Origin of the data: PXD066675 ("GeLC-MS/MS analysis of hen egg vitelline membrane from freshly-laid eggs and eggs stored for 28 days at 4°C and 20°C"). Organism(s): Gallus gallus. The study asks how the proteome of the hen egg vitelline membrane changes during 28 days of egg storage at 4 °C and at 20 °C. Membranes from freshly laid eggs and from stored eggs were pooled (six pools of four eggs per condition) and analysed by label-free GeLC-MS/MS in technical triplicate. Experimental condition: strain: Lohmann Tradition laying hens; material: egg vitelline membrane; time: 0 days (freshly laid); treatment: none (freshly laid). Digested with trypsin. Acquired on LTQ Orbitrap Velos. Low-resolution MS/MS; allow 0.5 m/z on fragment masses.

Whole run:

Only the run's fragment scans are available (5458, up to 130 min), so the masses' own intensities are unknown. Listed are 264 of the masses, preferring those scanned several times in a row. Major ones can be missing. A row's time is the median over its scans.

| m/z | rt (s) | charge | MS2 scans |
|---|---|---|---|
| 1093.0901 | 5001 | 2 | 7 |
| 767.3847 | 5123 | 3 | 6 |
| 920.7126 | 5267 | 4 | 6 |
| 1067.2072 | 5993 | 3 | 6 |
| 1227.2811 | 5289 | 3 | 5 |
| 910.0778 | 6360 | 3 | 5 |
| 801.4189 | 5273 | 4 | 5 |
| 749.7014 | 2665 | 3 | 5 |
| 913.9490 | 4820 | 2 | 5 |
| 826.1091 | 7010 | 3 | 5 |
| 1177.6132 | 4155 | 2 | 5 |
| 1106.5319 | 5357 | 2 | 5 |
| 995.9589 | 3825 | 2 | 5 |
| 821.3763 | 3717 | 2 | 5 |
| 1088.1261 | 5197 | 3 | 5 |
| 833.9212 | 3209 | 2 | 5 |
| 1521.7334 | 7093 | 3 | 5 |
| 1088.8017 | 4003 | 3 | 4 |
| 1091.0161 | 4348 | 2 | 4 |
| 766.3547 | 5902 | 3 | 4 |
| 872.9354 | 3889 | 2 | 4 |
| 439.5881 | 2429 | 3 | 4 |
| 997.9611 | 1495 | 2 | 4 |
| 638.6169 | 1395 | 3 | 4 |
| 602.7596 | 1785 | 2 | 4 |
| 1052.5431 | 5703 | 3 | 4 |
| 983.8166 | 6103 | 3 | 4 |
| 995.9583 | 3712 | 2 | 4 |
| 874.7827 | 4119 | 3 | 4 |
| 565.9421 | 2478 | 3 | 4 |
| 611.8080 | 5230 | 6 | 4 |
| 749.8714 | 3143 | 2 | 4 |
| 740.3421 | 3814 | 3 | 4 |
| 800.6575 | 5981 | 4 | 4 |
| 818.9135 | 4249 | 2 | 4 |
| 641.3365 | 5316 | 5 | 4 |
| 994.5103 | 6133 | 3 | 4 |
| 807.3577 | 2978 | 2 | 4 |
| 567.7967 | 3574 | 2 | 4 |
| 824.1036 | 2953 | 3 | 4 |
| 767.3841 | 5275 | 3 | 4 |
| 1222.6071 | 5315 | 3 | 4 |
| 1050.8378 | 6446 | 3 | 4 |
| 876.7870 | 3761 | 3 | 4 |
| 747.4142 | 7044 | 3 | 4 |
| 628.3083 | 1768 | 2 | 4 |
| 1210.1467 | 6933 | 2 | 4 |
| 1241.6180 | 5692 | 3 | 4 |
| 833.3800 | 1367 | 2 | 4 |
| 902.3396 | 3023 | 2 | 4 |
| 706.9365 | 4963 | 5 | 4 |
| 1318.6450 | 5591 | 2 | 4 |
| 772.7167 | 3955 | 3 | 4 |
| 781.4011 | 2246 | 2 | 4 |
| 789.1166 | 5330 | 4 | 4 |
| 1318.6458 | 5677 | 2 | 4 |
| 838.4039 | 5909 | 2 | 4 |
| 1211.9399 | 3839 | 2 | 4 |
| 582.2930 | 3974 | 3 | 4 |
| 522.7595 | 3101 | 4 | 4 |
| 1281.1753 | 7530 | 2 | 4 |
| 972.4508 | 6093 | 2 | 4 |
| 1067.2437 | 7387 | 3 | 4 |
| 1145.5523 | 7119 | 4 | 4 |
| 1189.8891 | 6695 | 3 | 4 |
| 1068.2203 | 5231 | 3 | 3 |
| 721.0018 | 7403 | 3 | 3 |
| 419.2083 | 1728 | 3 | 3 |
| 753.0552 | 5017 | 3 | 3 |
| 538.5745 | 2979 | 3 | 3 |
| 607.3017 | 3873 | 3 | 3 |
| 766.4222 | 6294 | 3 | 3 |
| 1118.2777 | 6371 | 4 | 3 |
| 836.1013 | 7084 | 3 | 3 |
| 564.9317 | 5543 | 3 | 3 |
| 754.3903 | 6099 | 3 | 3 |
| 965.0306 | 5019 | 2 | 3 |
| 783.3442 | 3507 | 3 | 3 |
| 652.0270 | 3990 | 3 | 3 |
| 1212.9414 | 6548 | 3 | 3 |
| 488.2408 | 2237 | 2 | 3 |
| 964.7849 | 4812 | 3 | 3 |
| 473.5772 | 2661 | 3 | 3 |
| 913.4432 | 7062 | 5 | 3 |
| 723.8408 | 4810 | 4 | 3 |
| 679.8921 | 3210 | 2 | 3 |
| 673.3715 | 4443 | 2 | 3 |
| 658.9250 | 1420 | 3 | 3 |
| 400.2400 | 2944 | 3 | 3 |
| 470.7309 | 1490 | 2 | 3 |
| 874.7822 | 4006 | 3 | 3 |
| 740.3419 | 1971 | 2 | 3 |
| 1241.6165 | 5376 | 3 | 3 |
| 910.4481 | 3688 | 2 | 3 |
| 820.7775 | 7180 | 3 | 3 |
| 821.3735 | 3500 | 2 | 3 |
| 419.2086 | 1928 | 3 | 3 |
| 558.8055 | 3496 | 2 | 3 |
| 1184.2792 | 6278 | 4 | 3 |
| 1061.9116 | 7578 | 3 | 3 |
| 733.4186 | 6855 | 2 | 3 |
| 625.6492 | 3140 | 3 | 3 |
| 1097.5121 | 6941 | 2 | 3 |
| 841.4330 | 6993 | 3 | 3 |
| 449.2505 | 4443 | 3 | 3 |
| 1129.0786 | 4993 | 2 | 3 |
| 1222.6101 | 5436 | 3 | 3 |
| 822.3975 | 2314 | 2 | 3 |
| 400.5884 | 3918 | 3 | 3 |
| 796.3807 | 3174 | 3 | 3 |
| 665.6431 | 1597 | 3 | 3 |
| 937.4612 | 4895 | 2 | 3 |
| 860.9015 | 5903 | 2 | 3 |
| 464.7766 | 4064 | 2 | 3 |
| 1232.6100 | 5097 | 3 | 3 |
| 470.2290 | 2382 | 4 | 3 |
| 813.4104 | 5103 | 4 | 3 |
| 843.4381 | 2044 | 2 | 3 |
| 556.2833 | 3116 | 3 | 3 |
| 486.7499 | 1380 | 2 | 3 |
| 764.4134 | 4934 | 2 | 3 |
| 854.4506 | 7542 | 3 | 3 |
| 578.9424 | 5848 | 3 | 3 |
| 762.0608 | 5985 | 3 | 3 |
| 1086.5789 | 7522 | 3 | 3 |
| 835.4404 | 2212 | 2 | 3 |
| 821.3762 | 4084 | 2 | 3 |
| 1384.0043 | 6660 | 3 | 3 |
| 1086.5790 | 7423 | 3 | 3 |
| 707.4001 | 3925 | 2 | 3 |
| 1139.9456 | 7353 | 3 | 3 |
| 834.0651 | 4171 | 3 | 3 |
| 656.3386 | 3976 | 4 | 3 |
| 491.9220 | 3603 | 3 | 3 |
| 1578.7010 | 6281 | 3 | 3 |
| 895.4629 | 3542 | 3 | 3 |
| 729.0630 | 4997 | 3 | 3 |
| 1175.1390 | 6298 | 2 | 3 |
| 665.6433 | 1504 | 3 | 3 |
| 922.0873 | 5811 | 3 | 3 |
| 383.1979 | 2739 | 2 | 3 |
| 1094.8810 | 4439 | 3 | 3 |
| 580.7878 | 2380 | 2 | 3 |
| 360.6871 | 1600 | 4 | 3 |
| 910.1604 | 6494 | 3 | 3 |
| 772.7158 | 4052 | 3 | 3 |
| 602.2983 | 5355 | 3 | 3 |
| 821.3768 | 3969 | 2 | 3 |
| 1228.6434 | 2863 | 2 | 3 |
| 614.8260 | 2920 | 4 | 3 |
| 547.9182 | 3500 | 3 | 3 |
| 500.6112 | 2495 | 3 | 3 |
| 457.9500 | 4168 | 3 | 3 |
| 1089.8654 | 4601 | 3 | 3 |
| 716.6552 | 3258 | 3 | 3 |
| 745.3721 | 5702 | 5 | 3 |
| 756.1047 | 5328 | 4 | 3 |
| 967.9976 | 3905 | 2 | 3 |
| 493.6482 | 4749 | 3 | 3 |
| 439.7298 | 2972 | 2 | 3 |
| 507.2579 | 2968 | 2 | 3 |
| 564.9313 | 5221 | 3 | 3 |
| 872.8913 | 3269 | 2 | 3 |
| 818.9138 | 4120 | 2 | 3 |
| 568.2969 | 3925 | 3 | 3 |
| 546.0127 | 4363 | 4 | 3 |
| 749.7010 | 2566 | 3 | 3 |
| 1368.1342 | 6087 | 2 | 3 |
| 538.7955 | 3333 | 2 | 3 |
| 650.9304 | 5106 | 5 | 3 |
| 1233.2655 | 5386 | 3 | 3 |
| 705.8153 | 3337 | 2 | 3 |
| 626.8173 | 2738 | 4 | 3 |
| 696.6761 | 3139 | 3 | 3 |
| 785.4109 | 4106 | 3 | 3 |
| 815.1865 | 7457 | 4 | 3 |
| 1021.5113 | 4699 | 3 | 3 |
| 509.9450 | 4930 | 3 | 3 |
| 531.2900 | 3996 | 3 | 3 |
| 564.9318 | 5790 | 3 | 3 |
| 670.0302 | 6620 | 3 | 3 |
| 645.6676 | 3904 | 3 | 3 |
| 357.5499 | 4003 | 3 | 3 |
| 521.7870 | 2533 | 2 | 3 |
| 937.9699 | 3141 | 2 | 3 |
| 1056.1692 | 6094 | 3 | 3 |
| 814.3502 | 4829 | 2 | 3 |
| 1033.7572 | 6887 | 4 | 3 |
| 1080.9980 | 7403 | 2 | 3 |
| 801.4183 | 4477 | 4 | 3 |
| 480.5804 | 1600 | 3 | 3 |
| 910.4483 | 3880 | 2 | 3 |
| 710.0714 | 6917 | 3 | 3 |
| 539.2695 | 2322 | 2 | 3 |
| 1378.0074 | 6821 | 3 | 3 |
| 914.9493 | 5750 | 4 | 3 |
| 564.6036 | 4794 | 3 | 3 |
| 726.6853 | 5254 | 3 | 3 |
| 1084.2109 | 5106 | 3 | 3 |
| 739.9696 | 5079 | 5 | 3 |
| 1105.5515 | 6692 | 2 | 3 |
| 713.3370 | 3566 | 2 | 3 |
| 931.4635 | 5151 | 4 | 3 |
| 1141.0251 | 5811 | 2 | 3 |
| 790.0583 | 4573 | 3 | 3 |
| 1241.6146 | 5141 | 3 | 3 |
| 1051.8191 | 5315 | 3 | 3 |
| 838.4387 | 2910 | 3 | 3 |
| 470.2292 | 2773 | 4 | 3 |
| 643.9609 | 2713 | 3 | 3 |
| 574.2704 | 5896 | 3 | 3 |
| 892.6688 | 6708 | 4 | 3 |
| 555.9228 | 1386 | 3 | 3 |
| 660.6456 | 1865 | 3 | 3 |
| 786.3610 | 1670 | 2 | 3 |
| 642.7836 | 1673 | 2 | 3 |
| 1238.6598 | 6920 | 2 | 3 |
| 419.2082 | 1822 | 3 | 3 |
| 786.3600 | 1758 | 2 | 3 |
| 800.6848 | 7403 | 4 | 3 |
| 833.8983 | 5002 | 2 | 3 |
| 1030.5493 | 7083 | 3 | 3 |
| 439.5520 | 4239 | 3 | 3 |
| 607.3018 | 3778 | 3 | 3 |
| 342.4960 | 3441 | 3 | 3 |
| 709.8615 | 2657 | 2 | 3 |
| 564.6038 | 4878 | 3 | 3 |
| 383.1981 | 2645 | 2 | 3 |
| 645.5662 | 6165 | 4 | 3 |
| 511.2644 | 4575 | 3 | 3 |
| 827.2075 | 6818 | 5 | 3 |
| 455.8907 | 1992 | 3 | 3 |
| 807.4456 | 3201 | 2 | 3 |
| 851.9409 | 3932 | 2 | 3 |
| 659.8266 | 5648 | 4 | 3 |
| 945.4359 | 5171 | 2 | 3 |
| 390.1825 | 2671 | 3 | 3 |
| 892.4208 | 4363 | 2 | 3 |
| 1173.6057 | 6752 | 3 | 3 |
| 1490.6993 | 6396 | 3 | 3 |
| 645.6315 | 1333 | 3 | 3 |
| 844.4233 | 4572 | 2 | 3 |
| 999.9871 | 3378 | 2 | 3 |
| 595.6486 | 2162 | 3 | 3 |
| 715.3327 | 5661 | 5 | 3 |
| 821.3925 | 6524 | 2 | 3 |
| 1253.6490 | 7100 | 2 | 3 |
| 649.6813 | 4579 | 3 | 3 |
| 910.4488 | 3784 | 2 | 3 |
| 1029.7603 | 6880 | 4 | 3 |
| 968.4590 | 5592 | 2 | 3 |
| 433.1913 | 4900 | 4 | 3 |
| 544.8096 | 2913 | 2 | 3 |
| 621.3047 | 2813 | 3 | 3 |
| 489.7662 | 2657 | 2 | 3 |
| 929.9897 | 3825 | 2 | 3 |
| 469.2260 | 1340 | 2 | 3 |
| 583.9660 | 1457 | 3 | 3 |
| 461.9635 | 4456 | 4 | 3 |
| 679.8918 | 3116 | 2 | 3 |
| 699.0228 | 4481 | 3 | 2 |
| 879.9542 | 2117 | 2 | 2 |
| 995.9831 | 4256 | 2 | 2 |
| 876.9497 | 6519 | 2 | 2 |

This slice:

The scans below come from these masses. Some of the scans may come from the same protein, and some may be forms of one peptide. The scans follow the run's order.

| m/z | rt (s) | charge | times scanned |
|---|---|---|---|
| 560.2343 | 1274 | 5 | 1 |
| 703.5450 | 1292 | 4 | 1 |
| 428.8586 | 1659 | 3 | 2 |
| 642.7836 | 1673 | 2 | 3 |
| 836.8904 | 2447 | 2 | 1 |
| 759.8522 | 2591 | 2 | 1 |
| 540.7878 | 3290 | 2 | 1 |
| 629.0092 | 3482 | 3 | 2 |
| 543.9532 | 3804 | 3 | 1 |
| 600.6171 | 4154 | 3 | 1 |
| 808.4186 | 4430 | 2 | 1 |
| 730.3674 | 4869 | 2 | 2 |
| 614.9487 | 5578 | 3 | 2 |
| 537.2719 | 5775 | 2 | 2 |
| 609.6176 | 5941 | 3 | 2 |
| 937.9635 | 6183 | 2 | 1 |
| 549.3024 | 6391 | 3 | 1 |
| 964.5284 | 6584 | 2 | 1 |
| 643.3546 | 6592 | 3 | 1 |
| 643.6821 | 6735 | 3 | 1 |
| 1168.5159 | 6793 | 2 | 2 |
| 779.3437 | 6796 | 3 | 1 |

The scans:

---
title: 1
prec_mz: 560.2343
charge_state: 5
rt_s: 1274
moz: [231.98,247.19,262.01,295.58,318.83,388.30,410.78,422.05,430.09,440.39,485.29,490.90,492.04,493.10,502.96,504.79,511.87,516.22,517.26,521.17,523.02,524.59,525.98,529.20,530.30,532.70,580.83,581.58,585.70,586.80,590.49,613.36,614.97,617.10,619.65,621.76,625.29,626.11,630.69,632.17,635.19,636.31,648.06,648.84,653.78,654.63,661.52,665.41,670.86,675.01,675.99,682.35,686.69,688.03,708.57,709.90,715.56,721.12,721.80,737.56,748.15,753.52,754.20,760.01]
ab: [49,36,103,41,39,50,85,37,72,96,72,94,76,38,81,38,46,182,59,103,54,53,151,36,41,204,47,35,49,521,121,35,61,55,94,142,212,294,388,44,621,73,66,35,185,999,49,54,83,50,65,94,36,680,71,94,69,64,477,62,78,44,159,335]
Best candidate: TC[+57.0215]C[+57.0215]VDTTSDFHTC[+57.0215]QDKGGHC[+57.0215]VSPK (0.99)
Source protein: Gallinacin-11 (GAL11, Q6IV20)
Labelled peaks:
- 688.03: y18^3
- 586.80: y15^3
- 721.80: y19^3
- 760.01: y20^3
- 625.29: y16^3
- 590.49: y5
- 262.01: b2
- 521.17: b4
- 422.05: b3

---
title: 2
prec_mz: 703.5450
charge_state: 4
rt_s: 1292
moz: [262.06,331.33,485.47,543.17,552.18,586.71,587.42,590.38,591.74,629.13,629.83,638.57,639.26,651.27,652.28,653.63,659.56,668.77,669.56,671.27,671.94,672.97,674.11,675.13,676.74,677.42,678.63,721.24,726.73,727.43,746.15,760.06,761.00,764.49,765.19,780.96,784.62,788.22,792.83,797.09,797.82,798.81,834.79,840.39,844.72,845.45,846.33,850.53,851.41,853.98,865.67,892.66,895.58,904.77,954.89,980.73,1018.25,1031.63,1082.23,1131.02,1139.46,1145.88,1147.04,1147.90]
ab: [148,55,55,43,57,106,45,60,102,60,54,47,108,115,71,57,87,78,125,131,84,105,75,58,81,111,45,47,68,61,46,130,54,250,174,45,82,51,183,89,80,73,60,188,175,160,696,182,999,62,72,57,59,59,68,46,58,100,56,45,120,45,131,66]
Best candidate: unidentified

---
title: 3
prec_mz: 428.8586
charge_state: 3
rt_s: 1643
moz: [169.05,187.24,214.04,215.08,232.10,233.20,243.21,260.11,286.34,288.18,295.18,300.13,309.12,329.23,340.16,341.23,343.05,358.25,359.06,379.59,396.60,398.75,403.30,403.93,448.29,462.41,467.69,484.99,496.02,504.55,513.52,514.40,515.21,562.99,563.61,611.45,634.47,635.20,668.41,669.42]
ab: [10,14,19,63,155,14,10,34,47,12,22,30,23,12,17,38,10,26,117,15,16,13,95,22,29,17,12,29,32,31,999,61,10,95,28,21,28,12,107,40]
Best candidate: C[+57.0215]VGYHGYC[+57.0215]IR (0.99)
Source protein: Gallinacin-11 (GAL11, Q6IV20)
Labelled peaks:
- 513.52: y8^2
- 232.10: a2
- 668.41: y5
- 403.30: y6^2
- 562.99: y9^2
- 669.42: y5 M+1
- 260.11: b2
- 484.99: y7^2
- 448.29: y3
- 309.12: b5^2
- 611.45: y4

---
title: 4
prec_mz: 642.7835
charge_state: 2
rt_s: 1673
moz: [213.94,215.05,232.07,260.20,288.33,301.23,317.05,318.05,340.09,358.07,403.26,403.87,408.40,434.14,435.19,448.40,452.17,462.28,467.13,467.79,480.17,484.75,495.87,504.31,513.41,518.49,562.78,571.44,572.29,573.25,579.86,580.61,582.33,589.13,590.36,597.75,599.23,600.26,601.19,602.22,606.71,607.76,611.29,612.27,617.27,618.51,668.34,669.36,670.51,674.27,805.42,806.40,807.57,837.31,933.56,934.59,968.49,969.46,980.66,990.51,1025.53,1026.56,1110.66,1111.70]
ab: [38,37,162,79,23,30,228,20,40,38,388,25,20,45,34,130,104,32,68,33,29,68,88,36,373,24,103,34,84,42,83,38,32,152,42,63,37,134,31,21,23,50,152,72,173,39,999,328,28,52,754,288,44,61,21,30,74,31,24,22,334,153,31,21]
The same neutral mass as scan 3, at another charge and at about the same time. Recurring here: that scan's b2, y3, y4, y5, y6^2, y7^2, y8^2 and y9^2.
Best candidate: C[+57.0215]VGYHGYC[+57.0215]IR (0.99)
Source protein: Gallinacin-11 (GAL11, Q6IV20)
Labelled peaks:
- 668.34: y5
- 805.42: y6
- 403.26: y6^2
- 513.41: y8^2
- 1025.53: y8
- 669.36: y5 M+1
- 806.40: y6 M+1
- 317.05: b3
- 617.27: b5
- 232.07: a2
- 1026.56: y8 M+1
- 611.29: y4
- 600.26: b5-17
- 448.40: y3
- 452.17: a4
- 562.78: y9^2
- 260.20: b2
- 968.49: y7
- 612.27: y4 M+1
- 484.75: y7^2
- 837.31: b7
- 674.27: b6
- 599.23: b5-18
- 462.28: b4-18
- 601.19: b5-17 M+1
- 480.17: b4
- 288.33: y2

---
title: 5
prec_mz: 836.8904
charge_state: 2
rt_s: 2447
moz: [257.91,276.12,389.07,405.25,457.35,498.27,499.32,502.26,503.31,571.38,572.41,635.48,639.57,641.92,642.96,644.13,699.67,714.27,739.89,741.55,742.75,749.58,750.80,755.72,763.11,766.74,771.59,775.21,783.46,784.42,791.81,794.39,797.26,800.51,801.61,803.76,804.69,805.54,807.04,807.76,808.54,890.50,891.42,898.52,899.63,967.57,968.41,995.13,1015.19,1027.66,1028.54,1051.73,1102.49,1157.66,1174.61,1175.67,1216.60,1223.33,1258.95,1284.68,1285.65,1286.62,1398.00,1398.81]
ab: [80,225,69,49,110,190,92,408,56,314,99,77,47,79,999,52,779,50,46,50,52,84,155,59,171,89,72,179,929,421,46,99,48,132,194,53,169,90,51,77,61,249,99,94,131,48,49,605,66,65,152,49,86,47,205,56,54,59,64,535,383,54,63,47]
Best candidate: FQLPC[+57.0215]EDPDNPGKR (0.99)
Source protein: Mucin 6, oligomeric mucus/gel-forming (A0A8V0ZRJ7)
Labelled peaks:
- 642.96: y11^2
- 783.46: y7
- 699.67: y12^2
- 1284.68: y11
- 784.42: y7 M+1
- 1285.65: y11 M+1
- 571.38: y5
- 890.50: b7
- 276.12: b2
- 775.21: b6
- 457.35: y4
- 891.42: b7 M+1
- 572.41: y5 M+1
- 898.52: y8
- 1102.49: b9
- 389.07: b3
- 1027.66: y9
- 1216.60: b10

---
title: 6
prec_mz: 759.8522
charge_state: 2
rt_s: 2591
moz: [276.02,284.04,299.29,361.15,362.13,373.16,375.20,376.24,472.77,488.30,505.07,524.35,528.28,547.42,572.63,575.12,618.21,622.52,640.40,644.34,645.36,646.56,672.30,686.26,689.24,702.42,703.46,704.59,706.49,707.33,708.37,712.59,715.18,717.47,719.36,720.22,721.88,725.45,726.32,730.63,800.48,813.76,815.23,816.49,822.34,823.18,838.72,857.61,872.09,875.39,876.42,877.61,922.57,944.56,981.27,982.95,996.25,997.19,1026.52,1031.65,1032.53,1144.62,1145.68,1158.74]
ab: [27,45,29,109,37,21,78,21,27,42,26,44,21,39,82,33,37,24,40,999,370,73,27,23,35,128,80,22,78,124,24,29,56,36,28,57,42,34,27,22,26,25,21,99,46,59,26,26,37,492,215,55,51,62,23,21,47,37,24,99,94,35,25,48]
Best candidate: DC[+57.0215]VLSKGDPGEWR (0.99)
Source protein: Mucin-5B (MUC5B, Q98UI9)
Labelled peaks:
- 644.34: y5
- 875.39: b8
- 645.36: y5 M+1
- 876.42: b8 M+1
- 702.42: y12^2
- 361.15: y2
- 816.49: y7
- 1031.65: y9
- 572.63: y10^2
- 375.20: b3
- 1158.74: b11
- 488.30: b4
- 362.13: y2 M+1
- 1144.62: y10
- 276.02: b2
- 857.61: b8-18
- 1145.68: y10 M+1
- 376.24: b3 M+1

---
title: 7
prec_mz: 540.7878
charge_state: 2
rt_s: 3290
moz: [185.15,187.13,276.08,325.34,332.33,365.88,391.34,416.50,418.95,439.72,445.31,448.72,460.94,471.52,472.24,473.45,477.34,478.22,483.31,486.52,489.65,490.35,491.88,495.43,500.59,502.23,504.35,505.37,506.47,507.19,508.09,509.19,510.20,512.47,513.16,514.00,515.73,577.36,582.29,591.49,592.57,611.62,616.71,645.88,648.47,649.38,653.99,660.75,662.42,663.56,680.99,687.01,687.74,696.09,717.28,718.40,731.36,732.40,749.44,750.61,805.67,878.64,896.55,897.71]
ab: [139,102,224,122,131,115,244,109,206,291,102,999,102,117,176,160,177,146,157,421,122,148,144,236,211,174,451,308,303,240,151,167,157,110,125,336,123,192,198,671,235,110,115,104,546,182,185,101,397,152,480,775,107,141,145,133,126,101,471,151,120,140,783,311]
Best candidate: AIFSASIDTR (0.99)
Source protein: Very low-density lipoprotein receptor (VLDLR, P98165)
Labelled peaks:
- 448.72: y8^2
- 896.55: y8
- 591.49: y5
- 749.44: y7
- 504.35: y4
- 662.42: y6
- 897.71: y8 M+1
- 391.34: y3 or a4
- 592.57: y5 M+1
- 276.08: y2
- 577.36: b6
- 472.24: b5-18
- 663.56: y6 M+1
- 750.61: y7 M+1
- 490.35: b5
- 185.15: b2
- 332.33: b3

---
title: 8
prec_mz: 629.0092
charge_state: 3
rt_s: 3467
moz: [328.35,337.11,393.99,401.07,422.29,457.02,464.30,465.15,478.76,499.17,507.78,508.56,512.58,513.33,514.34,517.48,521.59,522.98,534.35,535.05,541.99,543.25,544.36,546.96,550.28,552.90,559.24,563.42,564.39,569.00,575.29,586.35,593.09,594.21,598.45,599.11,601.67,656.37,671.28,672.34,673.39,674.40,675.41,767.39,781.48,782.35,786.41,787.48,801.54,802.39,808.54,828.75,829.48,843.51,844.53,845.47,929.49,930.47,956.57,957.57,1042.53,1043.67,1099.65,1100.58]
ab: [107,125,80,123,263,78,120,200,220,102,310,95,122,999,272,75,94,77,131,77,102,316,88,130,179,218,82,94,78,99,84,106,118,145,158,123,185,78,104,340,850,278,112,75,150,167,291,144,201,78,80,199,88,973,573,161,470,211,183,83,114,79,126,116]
Best candidate: IRC[+57.0215]LEEQLGLC[+57.0215]PLKR (0.99)
Source protein: Gallinacin-11 (GAL11, Q6IV20)
Labelled peaks:
- 513.33: y4
- 843.51: y7
- 673.39: y5
- 844.53: y7 M+1
- 929.49: b7
- 672.34: b5
- 543.25: b4 or y9^2
- 786.41: y6
- 674.40: y5 M+1
- 514.34: y4 M+1
- 422.29: y7^2
- 478.76: y8^2
- 930.47: b7 M+1
- 801.54: b6
- 465.15: b7^2
- 956.57: y8
- 550.28: b9^2
- 787.48: y6 M+1
- 1099.65: b9
- 1042.53: b8
- 957.57: y8 M+1
- 808.54: y13^2
- 393.99: y6^2
- 1043.67: b8 M+1
- 802.39: b6 M+1
- 656.37: y5-17

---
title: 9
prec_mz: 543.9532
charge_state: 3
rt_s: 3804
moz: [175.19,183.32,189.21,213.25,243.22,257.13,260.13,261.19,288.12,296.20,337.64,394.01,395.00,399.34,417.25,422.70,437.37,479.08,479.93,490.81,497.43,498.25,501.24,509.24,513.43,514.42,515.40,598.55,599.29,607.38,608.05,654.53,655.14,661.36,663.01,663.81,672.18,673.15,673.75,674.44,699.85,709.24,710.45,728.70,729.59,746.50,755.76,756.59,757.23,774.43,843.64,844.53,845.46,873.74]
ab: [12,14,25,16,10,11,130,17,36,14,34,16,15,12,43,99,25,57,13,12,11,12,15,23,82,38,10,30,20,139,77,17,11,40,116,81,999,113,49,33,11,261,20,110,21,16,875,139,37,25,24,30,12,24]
Compared with scan 8, the neutral mass is about 255.17 Da lighter. The peaks in common include that scan's y4, y7 and y8^2. Shifted by that mass: that scan's b5 to 417.25 (b3 here), b7 to 674.44 (b5 here), b9 to 844.53 (b7 here).
Best candidate: C[+71.0371]LEEQLGLC[+57.0215]PLKR (0.75); else something unlisted (0.25)
Source protein: Gallinacin-11 (GAL11, Q6IV20), if the peptide is right
Labelled peaks:
- 672.18: y11^2
- 607.38: y10^2
- 260.13: a2
- 663.01: y11-18^2
- 728.70: y12^2 or b12^2
- 422.70: b7^2 or y7^2
- 513.43: y4
- 479.08: y8^2
- 417.25: b3
- 514.42: y4 M+1
- 288.12: b2
- 674.44: b5
- 844.53: b7
- 843.64: y7
- 845.46: b7 M+1

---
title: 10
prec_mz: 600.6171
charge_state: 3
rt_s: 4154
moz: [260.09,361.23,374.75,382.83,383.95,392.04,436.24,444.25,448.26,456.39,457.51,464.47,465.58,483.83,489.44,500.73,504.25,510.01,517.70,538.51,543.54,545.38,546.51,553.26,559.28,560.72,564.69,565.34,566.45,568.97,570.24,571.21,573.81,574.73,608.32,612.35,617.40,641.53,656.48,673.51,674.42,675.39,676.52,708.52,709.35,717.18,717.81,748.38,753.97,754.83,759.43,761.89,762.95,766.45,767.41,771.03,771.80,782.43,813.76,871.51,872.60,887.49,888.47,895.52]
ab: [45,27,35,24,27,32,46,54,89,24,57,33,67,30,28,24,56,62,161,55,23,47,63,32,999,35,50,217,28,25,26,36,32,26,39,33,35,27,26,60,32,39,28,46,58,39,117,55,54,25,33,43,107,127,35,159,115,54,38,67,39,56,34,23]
Best candidate: VC[+57.0215]P[+15.9949]KPFAAFGTC[+57.0215]SWR (0.35); else VC[+57.0215]PKP[+15.9949]FAAFGTC[+57.0215]SWR (0.30); else something unlisted (0.35)
Localization is not certain.
Source protein: Gallinacin-11 (GAL11, Q6IV20), if the peptide is right
Labelled peaks under the best match:
- 517.70: b9^2
- 771.03: y13^2
- 766.45: y6
- 448.26: y3
- 709.35: y5
- 887.49: b8
- 260.09: b2
- 608.32: y4
- 767.41: y6 M+1
- 888.47: b8 M+1
- 361.23: y2

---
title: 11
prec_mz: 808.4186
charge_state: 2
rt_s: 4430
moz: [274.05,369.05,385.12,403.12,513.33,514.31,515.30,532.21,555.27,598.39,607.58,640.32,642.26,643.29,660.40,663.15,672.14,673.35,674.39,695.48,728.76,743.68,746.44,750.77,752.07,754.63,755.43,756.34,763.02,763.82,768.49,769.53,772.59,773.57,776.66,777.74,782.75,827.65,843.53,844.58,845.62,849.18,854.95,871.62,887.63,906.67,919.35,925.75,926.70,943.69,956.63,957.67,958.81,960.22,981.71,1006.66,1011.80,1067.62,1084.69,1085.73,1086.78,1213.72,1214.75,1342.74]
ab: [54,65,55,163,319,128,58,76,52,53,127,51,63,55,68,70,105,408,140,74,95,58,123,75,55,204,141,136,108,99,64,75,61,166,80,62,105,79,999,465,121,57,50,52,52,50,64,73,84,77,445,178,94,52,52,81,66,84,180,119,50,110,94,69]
Compared with scan 8, this peptide measures about 269.18 Da lighter. Shared peaks include scan 8's y4, y5, y7 and y8. Moved by the same mass: that scan's b5 to 403.12 (b3 here), b6 to 532.21 (b4 here), b7 to 660.40 (b5 here).
Best candidate: C[+57.0215]LEEQLGLC[+57.0215]PLKR (0.99)
Source protein: Gallinacin-11 (GAL11, Q6IV20)
Labelled peaks:
- 843.53: y7
- 844.58: y7 M+1
- 956.63: y8
- 673.35: y5
- 513.33: y4
- 1084.69: y9
- 957.67: y8 M+1
- 403.12: b3
- 674.39: y5 M+1
- 607.58: y10^2
- 1085.73: y9 M+1
- 1213.72: y10
- 672.14: y11^2
- 728.76: y12^2
- 1214.75: y10 M+1
- 1067.62: y9-17
- 532.21: b4
- 769.53: y6-17
- 1342.74: y11
- 660.40: b5
- 768.49: y6-18
- 642.26: b5-18
- 385.12: b3-18
- 274.05: b2
- 598.39: y10-18^2

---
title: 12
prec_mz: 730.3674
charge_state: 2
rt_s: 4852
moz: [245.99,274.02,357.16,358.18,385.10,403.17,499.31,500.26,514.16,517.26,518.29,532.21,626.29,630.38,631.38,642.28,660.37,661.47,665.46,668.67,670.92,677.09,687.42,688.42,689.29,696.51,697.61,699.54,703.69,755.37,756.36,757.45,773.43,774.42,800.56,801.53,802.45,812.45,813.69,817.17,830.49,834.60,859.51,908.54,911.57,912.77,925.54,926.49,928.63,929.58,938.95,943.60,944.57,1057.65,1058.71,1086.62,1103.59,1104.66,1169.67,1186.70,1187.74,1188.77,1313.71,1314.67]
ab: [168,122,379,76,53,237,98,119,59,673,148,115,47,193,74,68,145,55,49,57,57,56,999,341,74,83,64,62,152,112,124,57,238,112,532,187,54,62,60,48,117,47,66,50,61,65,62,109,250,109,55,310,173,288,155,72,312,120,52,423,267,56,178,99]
Compared with scan 11, this peptide measures about 156.10 Da lighter. The peaks in common include scan 11's b3, b4 and b5. Moved by the same mass: that scan's y4 to 357.16 (y3 here), y5 to 517.26 (y4 here), y7 to 687.42 (y6 here), y8 to 800.56 (y7 here), y9 to 928.63 (y8 here).
Best candidate: C[+57.0215]LEEQLGLC[+57.0215]PLK (0.99)
Source protein: Gallinacin-11 (GAL11, Q6IV20)
Labelled peaks:
- 687.42: y6
- 517.26: y4
- 800.56: y7
- 1186.70: y10
- 357.16: y3
- 688.42: y6 M+1
- 1103.59: b9
- 943.60: b8
- 1057.65: y9
- 1187.74: y10 M+1
- 928.63: y8
- 773.43: b6
- 403.17: b3
- 630.38: y5
- 801.53: y7 M+1
- 1313.71: b11
- 944.57: b8 M+1
- 1058.71: y9 M+1
- 518.29: y4 M+1
- 660.37: b5
- 756.36: b6-17
- 1104.66: b9 M+1
- 500.26: y4-17
- 830.49: b7
- 532.21: b4
- 774.42: b6 M+1
- 755.37: b6-18
- 926.49: b8-17
- 929.58: y8 M+1
- 1314.67: b11 M+1
- 499.31: y4-18
- 358.18: y3 M+1
- 631.38: y5 M+1
- 1086.62: b9-17
- 642.28: b5-18
- 925.54: b8-18
- 812.45: b7-18
- 911.57: y8-17
- 514.16: b4-18
- 757.45: b6-17 M+1
- 661.47: b5 M+1
- 385.10: b3-18
- 1169.67: y10-17

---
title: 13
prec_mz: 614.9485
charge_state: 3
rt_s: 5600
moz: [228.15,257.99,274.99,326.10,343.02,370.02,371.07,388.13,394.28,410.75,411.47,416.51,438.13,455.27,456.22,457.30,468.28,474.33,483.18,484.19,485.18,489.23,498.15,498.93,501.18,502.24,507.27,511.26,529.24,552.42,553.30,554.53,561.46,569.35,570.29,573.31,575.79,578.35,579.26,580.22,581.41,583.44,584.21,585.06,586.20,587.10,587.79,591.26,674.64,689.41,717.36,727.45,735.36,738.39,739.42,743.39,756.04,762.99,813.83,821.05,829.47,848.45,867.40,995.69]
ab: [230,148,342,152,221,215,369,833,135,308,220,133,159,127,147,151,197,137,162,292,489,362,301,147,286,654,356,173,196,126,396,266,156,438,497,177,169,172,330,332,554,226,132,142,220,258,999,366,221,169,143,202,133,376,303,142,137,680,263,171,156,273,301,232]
Best candidate: GQSVEM[+15.9949]SIQEFGNSWK (0.90)
Source protein: Mucin-5B (MUC5B, Q98UI9)
Labelled peaks:
- 553.30: b10^2
- 738.39: y6
- 591.26: y5
- 498.15: y8^2
- 867.40: y7
- 484.19: b5-17
- 501.18: b5
- 848.45: b8
- 573.31: y5-18
- 483.18: b5-18
- 829.47: y14^2
- 756.04: b14^2
- 735.36: b7

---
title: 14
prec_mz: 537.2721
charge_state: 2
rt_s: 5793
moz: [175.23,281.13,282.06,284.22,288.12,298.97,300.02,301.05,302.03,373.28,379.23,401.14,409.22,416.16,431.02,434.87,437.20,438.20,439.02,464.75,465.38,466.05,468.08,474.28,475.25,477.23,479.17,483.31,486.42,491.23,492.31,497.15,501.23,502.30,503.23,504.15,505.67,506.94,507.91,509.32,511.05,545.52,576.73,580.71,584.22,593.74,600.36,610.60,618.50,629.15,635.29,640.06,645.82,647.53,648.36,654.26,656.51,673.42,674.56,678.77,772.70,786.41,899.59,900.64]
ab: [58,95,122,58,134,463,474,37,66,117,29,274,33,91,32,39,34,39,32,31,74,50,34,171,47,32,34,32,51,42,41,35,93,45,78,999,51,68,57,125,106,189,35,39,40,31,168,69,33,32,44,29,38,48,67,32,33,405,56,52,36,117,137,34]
Best candidate: unidentified

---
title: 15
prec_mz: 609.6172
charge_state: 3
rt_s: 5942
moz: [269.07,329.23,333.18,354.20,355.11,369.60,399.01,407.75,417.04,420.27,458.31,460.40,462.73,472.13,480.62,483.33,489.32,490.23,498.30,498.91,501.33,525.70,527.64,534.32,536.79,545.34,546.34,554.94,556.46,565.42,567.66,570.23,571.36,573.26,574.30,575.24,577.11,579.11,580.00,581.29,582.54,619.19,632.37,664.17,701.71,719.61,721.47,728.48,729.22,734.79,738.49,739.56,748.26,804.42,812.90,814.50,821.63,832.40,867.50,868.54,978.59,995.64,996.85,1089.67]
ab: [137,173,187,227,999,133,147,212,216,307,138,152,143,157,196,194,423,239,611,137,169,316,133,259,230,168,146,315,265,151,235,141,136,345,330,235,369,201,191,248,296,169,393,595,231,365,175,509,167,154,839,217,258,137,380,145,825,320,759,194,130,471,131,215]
Against scan 13, the neutral mass is about 15.99 Da lighter. The peaks in common include scan 13's b5, y6, y7 and y8^2. Moved by the same mass, divided by the ion's charge: scan 13's b8 to 832.40, b10^2 to 545.34, b14^2 to 748.26, y14^2 to 821.63.
Best candidate: GQSVEMSIQEFGNSWK (0.99)
Source protein: Mucin-5B (MUC5B, Q98UI9)
Labelled peaks:
- 738.49: y6
- 821.63: y14^2
- 867.50: y7
- 498.30: y8^2
- 664.17: y11^2
- 728.48: y12^2
- 995.64: y8
- 632.37: b6
- 832.40: b8
- 554.94: y9^2
- 420.27: y3
- 534.32: y4
- 748.26: b14^2
- 739.56: y6 M+1
- 417.04: b8^2
- 1089.67: b10
- 407.75: b8-18^2
- 483.33: b5-18
- 868.54: y7 M+1
- 333.18: y2
- 619.19: b11^2
- 501.33: b5
- 545.34: b10^2
- 814.50: b8-18

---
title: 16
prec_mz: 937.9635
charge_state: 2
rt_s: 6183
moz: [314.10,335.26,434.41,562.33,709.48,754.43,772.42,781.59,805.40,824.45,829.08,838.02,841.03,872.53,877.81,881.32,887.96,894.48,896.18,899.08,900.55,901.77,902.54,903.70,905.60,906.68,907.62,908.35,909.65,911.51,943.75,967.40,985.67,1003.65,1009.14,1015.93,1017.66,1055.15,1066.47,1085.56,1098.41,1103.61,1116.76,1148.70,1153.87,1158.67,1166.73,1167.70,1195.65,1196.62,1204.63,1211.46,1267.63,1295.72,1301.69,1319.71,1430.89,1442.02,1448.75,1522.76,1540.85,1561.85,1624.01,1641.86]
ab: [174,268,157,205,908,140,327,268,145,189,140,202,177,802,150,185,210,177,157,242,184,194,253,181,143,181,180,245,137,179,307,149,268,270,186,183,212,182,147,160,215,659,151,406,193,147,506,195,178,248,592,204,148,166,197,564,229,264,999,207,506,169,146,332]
Best candidate: SILIEDTC[+57.0215]AYFQVTSK (0.99)
Source protein: Mucin-5B (MUC5B, Q98UI9)
Labelled peaks:
- 1448.75: y12
- 709.48: y6
- 872.53: y7
- 1103.61: y9
- 1204.63: y10
- 1319.71: y11
- 1166.73: b10
- 1540.85: b13
- 1148.70: b10-18
- 1641.86: b14
- 772.42: b7
- 943.75: y8
- 1003.65: b9
- 781.59: y13^2
- 335.26: y3
- 1522.76: b13-18
- 562.33: y5
- 838.02: y14^2
- 1301.69: y11-18
- 1167.70: b10 M+1
- 894.48: y15^2
- 1561.85: y13
- 1295.72: b11-18
- 1085.56: y9-18
- 434.41: y4
- 754.43: b7-18

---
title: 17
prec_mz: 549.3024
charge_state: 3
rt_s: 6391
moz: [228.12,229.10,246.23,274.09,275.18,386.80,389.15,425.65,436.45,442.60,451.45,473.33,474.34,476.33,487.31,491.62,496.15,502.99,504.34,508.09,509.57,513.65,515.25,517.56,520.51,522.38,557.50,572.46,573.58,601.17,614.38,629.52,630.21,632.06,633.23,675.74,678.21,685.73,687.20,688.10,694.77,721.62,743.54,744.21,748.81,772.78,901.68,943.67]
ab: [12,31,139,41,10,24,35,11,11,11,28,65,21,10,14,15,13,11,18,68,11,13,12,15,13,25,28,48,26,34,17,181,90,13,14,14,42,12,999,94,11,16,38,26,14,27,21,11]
Best candidate: no reliable match

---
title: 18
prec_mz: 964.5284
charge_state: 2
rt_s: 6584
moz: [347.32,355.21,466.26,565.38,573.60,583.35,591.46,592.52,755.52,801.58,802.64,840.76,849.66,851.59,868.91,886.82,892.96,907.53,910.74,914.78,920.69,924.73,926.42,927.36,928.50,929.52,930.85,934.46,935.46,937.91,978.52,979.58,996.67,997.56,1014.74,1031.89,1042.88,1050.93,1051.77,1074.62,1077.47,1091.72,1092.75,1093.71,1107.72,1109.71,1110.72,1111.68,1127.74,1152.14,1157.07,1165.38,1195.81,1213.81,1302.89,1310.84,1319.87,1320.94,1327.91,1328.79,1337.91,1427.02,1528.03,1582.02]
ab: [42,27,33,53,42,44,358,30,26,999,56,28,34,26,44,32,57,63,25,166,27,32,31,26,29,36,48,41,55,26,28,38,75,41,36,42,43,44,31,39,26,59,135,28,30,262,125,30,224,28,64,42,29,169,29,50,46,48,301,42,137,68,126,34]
Best candidate: ETGITVNGNQIPLPFSLK (0.99)
Source protein: Mucin-5B (MUC5B, Q98UI9)
Labelled peaks:
- 801.58: y7
- 591.46: y5
- 1327.91: y12
- 1109.71: b11-18
- 1127.74: b11
- 1213.81: y11
- 914.78: y8
- 1337.91: b13
- 1528.03: y14
- 996.67: b10-18
- 1427.02: y13
- 802.64: y7 M+1
- 1310.84: y12-17
- 1320.94: b13-17
- 1319.87: b13-18
- 1042.88: y9
- 1328.79: y12 M+1
- 347.32: y3
- 1014.74: b10
- 1582.02: b15
- 849.66: y16^2
- 592.52: y5 M+1
- 1195.81: y11-18
- 755.52: b8-17

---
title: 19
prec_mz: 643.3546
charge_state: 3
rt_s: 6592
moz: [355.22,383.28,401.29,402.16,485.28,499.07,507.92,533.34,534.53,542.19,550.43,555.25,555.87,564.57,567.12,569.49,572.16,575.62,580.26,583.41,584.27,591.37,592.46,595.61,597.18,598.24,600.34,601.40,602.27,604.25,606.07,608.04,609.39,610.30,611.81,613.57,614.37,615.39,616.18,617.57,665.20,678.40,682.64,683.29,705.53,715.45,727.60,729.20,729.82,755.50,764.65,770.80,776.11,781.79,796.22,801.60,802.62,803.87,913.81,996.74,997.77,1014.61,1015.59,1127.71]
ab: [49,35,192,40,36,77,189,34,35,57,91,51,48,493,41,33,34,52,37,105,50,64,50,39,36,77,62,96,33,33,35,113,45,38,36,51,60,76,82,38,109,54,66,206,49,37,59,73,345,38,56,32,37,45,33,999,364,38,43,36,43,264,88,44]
The same neutral mass as scan 18, in a different charge state and at about the same time. Recurring here: scan 18's b10, b11, y5 and y7.
Best candidate: ETGITVNGNQIPLPFSLK (0.90)
Source protein: Mucin-5B (MUC5B, Q98UI9)
Labelled peaks:
- 801.60: y7
- 564.57: b11^2
- 802.62: y7 M+1
- 1014.61: b10
- 401.29: b4
- 507.92: b10^2
- 583.41: b6-18
- 601.40: b6
- 1015.59: b10 M+1
- 591.37: y5
- 764.65: y14^2
- 584.27: b6-18 M+1
- 1127.71: b11
- 402.16: b4 M+1
- 715.45: b7
- 383.28: b4-18
- 602.27: b6 M+1

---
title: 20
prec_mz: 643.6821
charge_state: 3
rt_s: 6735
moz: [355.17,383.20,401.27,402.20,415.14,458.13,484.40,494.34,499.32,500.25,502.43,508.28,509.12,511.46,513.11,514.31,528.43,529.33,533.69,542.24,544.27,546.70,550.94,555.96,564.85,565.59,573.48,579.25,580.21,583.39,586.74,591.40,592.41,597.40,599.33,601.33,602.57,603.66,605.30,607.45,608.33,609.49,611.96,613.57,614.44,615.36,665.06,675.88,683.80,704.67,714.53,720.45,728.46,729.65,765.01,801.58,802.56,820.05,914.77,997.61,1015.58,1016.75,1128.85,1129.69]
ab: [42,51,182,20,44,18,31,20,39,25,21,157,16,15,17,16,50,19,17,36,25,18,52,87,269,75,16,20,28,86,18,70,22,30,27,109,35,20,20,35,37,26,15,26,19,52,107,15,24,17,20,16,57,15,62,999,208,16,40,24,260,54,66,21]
Relative to scan 18, the neutral mass is about 0.98 Da heavier. The peaks in common include scan 18's y5, y7 and y8.
Best candidate: ETGITVN[+0.9840]GNQIPLPFSLK (0.80); else ETGITVNGN[+0.9840]QIPLPFSLK (0.10)
Localization is not certain.
Source protein: Mucin-5B (MUC5B, Q98UI9)
Labelled peaks under the best match:
- 801.58: y7
- 564.85: b11^2
- 1015.58: b10
- 802.56: y7 M+1
- 401.27: b4
- 508.28: b10^2
- 601.33: b6
- 665.06: y12^2
- 555.96: b11-18^2
- 583.39: b6-18
- 591.40: y5
- 765.01: y14^2
- 1016.75: b10 M+1
- 914.77: y8
- 499.32: b10-18^2
- 607.45: y11^2
- 484.40: b5-18
- 613.57: b12^2
- 592.41: y5 M+1
- 502.43: b5
- 494.34: y4
- 402.20: b4 M+1

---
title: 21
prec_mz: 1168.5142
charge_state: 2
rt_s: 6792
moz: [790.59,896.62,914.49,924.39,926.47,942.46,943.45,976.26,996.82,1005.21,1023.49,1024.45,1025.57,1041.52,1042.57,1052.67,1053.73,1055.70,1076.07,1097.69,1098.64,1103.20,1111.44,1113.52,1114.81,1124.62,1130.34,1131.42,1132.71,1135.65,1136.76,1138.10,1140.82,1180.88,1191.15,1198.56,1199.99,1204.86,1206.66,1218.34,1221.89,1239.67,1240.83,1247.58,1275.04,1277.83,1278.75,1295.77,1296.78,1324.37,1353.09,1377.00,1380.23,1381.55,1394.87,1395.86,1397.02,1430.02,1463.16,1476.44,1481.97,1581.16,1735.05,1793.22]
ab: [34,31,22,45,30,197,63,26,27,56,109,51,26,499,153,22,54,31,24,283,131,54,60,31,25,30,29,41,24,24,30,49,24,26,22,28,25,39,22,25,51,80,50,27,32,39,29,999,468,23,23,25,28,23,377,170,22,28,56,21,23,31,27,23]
Best candidate: DPDGC[+57.0215]GPGWVPTPGGC[+57.0215]LGFFSR (0.99)
Source protein: Ovocleidin-17 (Q9PRS8)
Labelled peaks:
- 1295.77: y12
- 1041.52: b10
- 1296.78: y12 M+1
- 1394.87: y13
- 1097.69: y10
- 942.46: b9
- 1395.86: y13 M+1
- 1042.57: b10 M+1
- 1098.64: y10 M+1
- 1023.49: b10-18
- 1239.67: b12
- 1024.45: b10-18 M+1
- 1240.83: b12 M+1
- 924.39: b9-18
- 896.62: y17^2
- 1735.05: y16
- 914.49: a9

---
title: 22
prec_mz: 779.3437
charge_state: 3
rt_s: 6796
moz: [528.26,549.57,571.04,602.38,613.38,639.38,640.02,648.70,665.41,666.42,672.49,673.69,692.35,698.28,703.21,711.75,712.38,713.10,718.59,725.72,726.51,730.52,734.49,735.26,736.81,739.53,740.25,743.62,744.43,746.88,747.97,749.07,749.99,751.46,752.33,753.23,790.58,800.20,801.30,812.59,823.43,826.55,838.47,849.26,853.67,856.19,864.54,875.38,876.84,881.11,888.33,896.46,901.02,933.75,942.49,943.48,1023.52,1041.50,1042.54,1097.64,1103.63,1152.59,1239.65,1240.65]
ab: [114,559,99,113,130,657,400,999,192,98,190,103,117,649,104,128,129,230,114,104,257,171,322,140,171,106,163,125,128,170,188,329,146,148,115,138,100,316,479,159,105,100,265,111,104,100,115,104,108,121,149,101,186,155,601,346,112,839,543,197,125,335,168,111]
Same neutral mass as scan 21, at another charge and at about the same time. Recurring here: scan 21's b9, b10, b12, y10 and y17^2.
Best candidate: DPDGC[+57.0215]GPGWVPTPGGC[+57.0215]LGFFSR (0.90)
Source protein: Ovocleidin-17 (Q9PRS8)
Labelled peaks:
- 648.70: y12^2
- 1041.50: b10
- 698.28: y13^2
- 942.49: b9
- 549.57: y10^2
- 1042.54: b10 M+1
- 726.51: y6
- 1097.64: y10
- 1239.65: b12
- 613.38: y5
- 602.38: b6
- 1023.52: b10-18
- 1240.65: b12 M+1
- 896.46: y17^2

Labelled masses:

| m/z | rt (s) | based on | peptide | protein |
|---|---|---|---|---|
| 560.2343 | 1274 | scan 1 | TC[+57.0215]C[+57.0215]VDTTSDFHTC[+57.0215]QDKGGHC[+57.0215]VSPK | GAL11 |
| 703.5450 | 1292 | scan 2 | unassigned | - |
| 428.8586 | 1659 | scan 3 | C[+57.0215]VGYHGYC[+57.0215]IR | GAL11 |
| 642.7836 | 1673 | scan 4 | C[+57.0215]VGYHGYC[+57.0215]IR | GAL11 |
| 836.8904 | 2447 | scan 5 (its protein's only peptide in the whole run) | FQLPC[+57.0215]EDPDNPGKR | Mucin 6, oligomeric mucus/gel-forming (A0A8V0ZRJ7) (rests on one peptide) |
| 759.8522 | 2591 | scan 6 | DC[+57.0215]VLSKGDPGEWR | MUC5B |
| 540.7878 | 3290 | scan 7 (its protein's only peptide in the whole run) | AIFSASIDTR | VLDLR (rests on one peptide) |
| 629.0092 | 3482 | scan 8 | IRC[+57.0215]LEEQLGLC[+57.0215]PLKR | GAL11 |
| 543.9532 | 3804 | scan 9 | C[+71.0371]LEEQLGLC[+57.0215]PLKR (uncertain) | GAL11, if the peptide is right |
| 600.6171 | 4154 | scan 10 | VC[+57.0215]P[+15.9949]KPFAAFGTC[+57.0215]SWR (only a guess) | GAL11, if the peptide is right |
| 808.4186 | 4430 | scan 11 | C[+57.0215]LEEQLGLC[+57.0215]PLKR | GAL11 |
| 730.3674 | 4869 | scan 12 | C[+57.0215]LEEQLGLC[+57.0215]PLK | GAL11 |
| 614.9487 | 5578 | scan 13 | GQSVEM[+15.9949]SIQEFGNSWK | MUC5B |
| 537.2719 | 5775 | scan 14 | unassigned | - |
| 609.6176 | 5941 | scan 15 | GQSVEMSIQEFGNSWK | MUC5B |
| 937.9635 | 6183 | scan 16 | SILIEDTC[+57.0215]AYFQVTSK | MUC5B |
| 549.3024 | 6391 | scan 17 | unassigned | - |
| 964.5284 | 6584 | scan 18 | ETGITVNGNQIPLPFSLK | MUC5B |
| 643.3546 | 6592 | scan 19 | ETGITVNGNQIPLPFSLK | MUC5B |
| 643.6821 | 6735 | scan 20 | ETGITVN[+0.9840]GNQIPLPFSLK (site uncertain) | MUC5B |
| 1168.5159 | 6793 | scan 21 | DPDGC[+57.0215]GPGWVPTPGGC[+57.0215]LGFFSR | Ovocleidin-17 (Q9PRS8) |
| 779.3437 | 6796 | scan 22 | DPDGC[+57.0215]GPGWVPTPGGC[+57.0215]LGFFSR | Ovocleidin-17 (Q9PRS8) |

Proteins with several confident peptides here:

- Scans 1, 3, 4, 8, 11 and 12: 5 peptides of Gallinacin-11 (GAL11, Q6IV20). These scans cover residues 30-39 and 59-97 of its 104 residues. Scans 9 and 10 may belong here too.
- Scans 6, 13, 15, 16, 18, 19 and 20: 4 peptides of Mucin-5B (MUC5B, Q98UI9). These scans cover residues 104-137, 283-295 and 1012-1027 of its 2108 residues.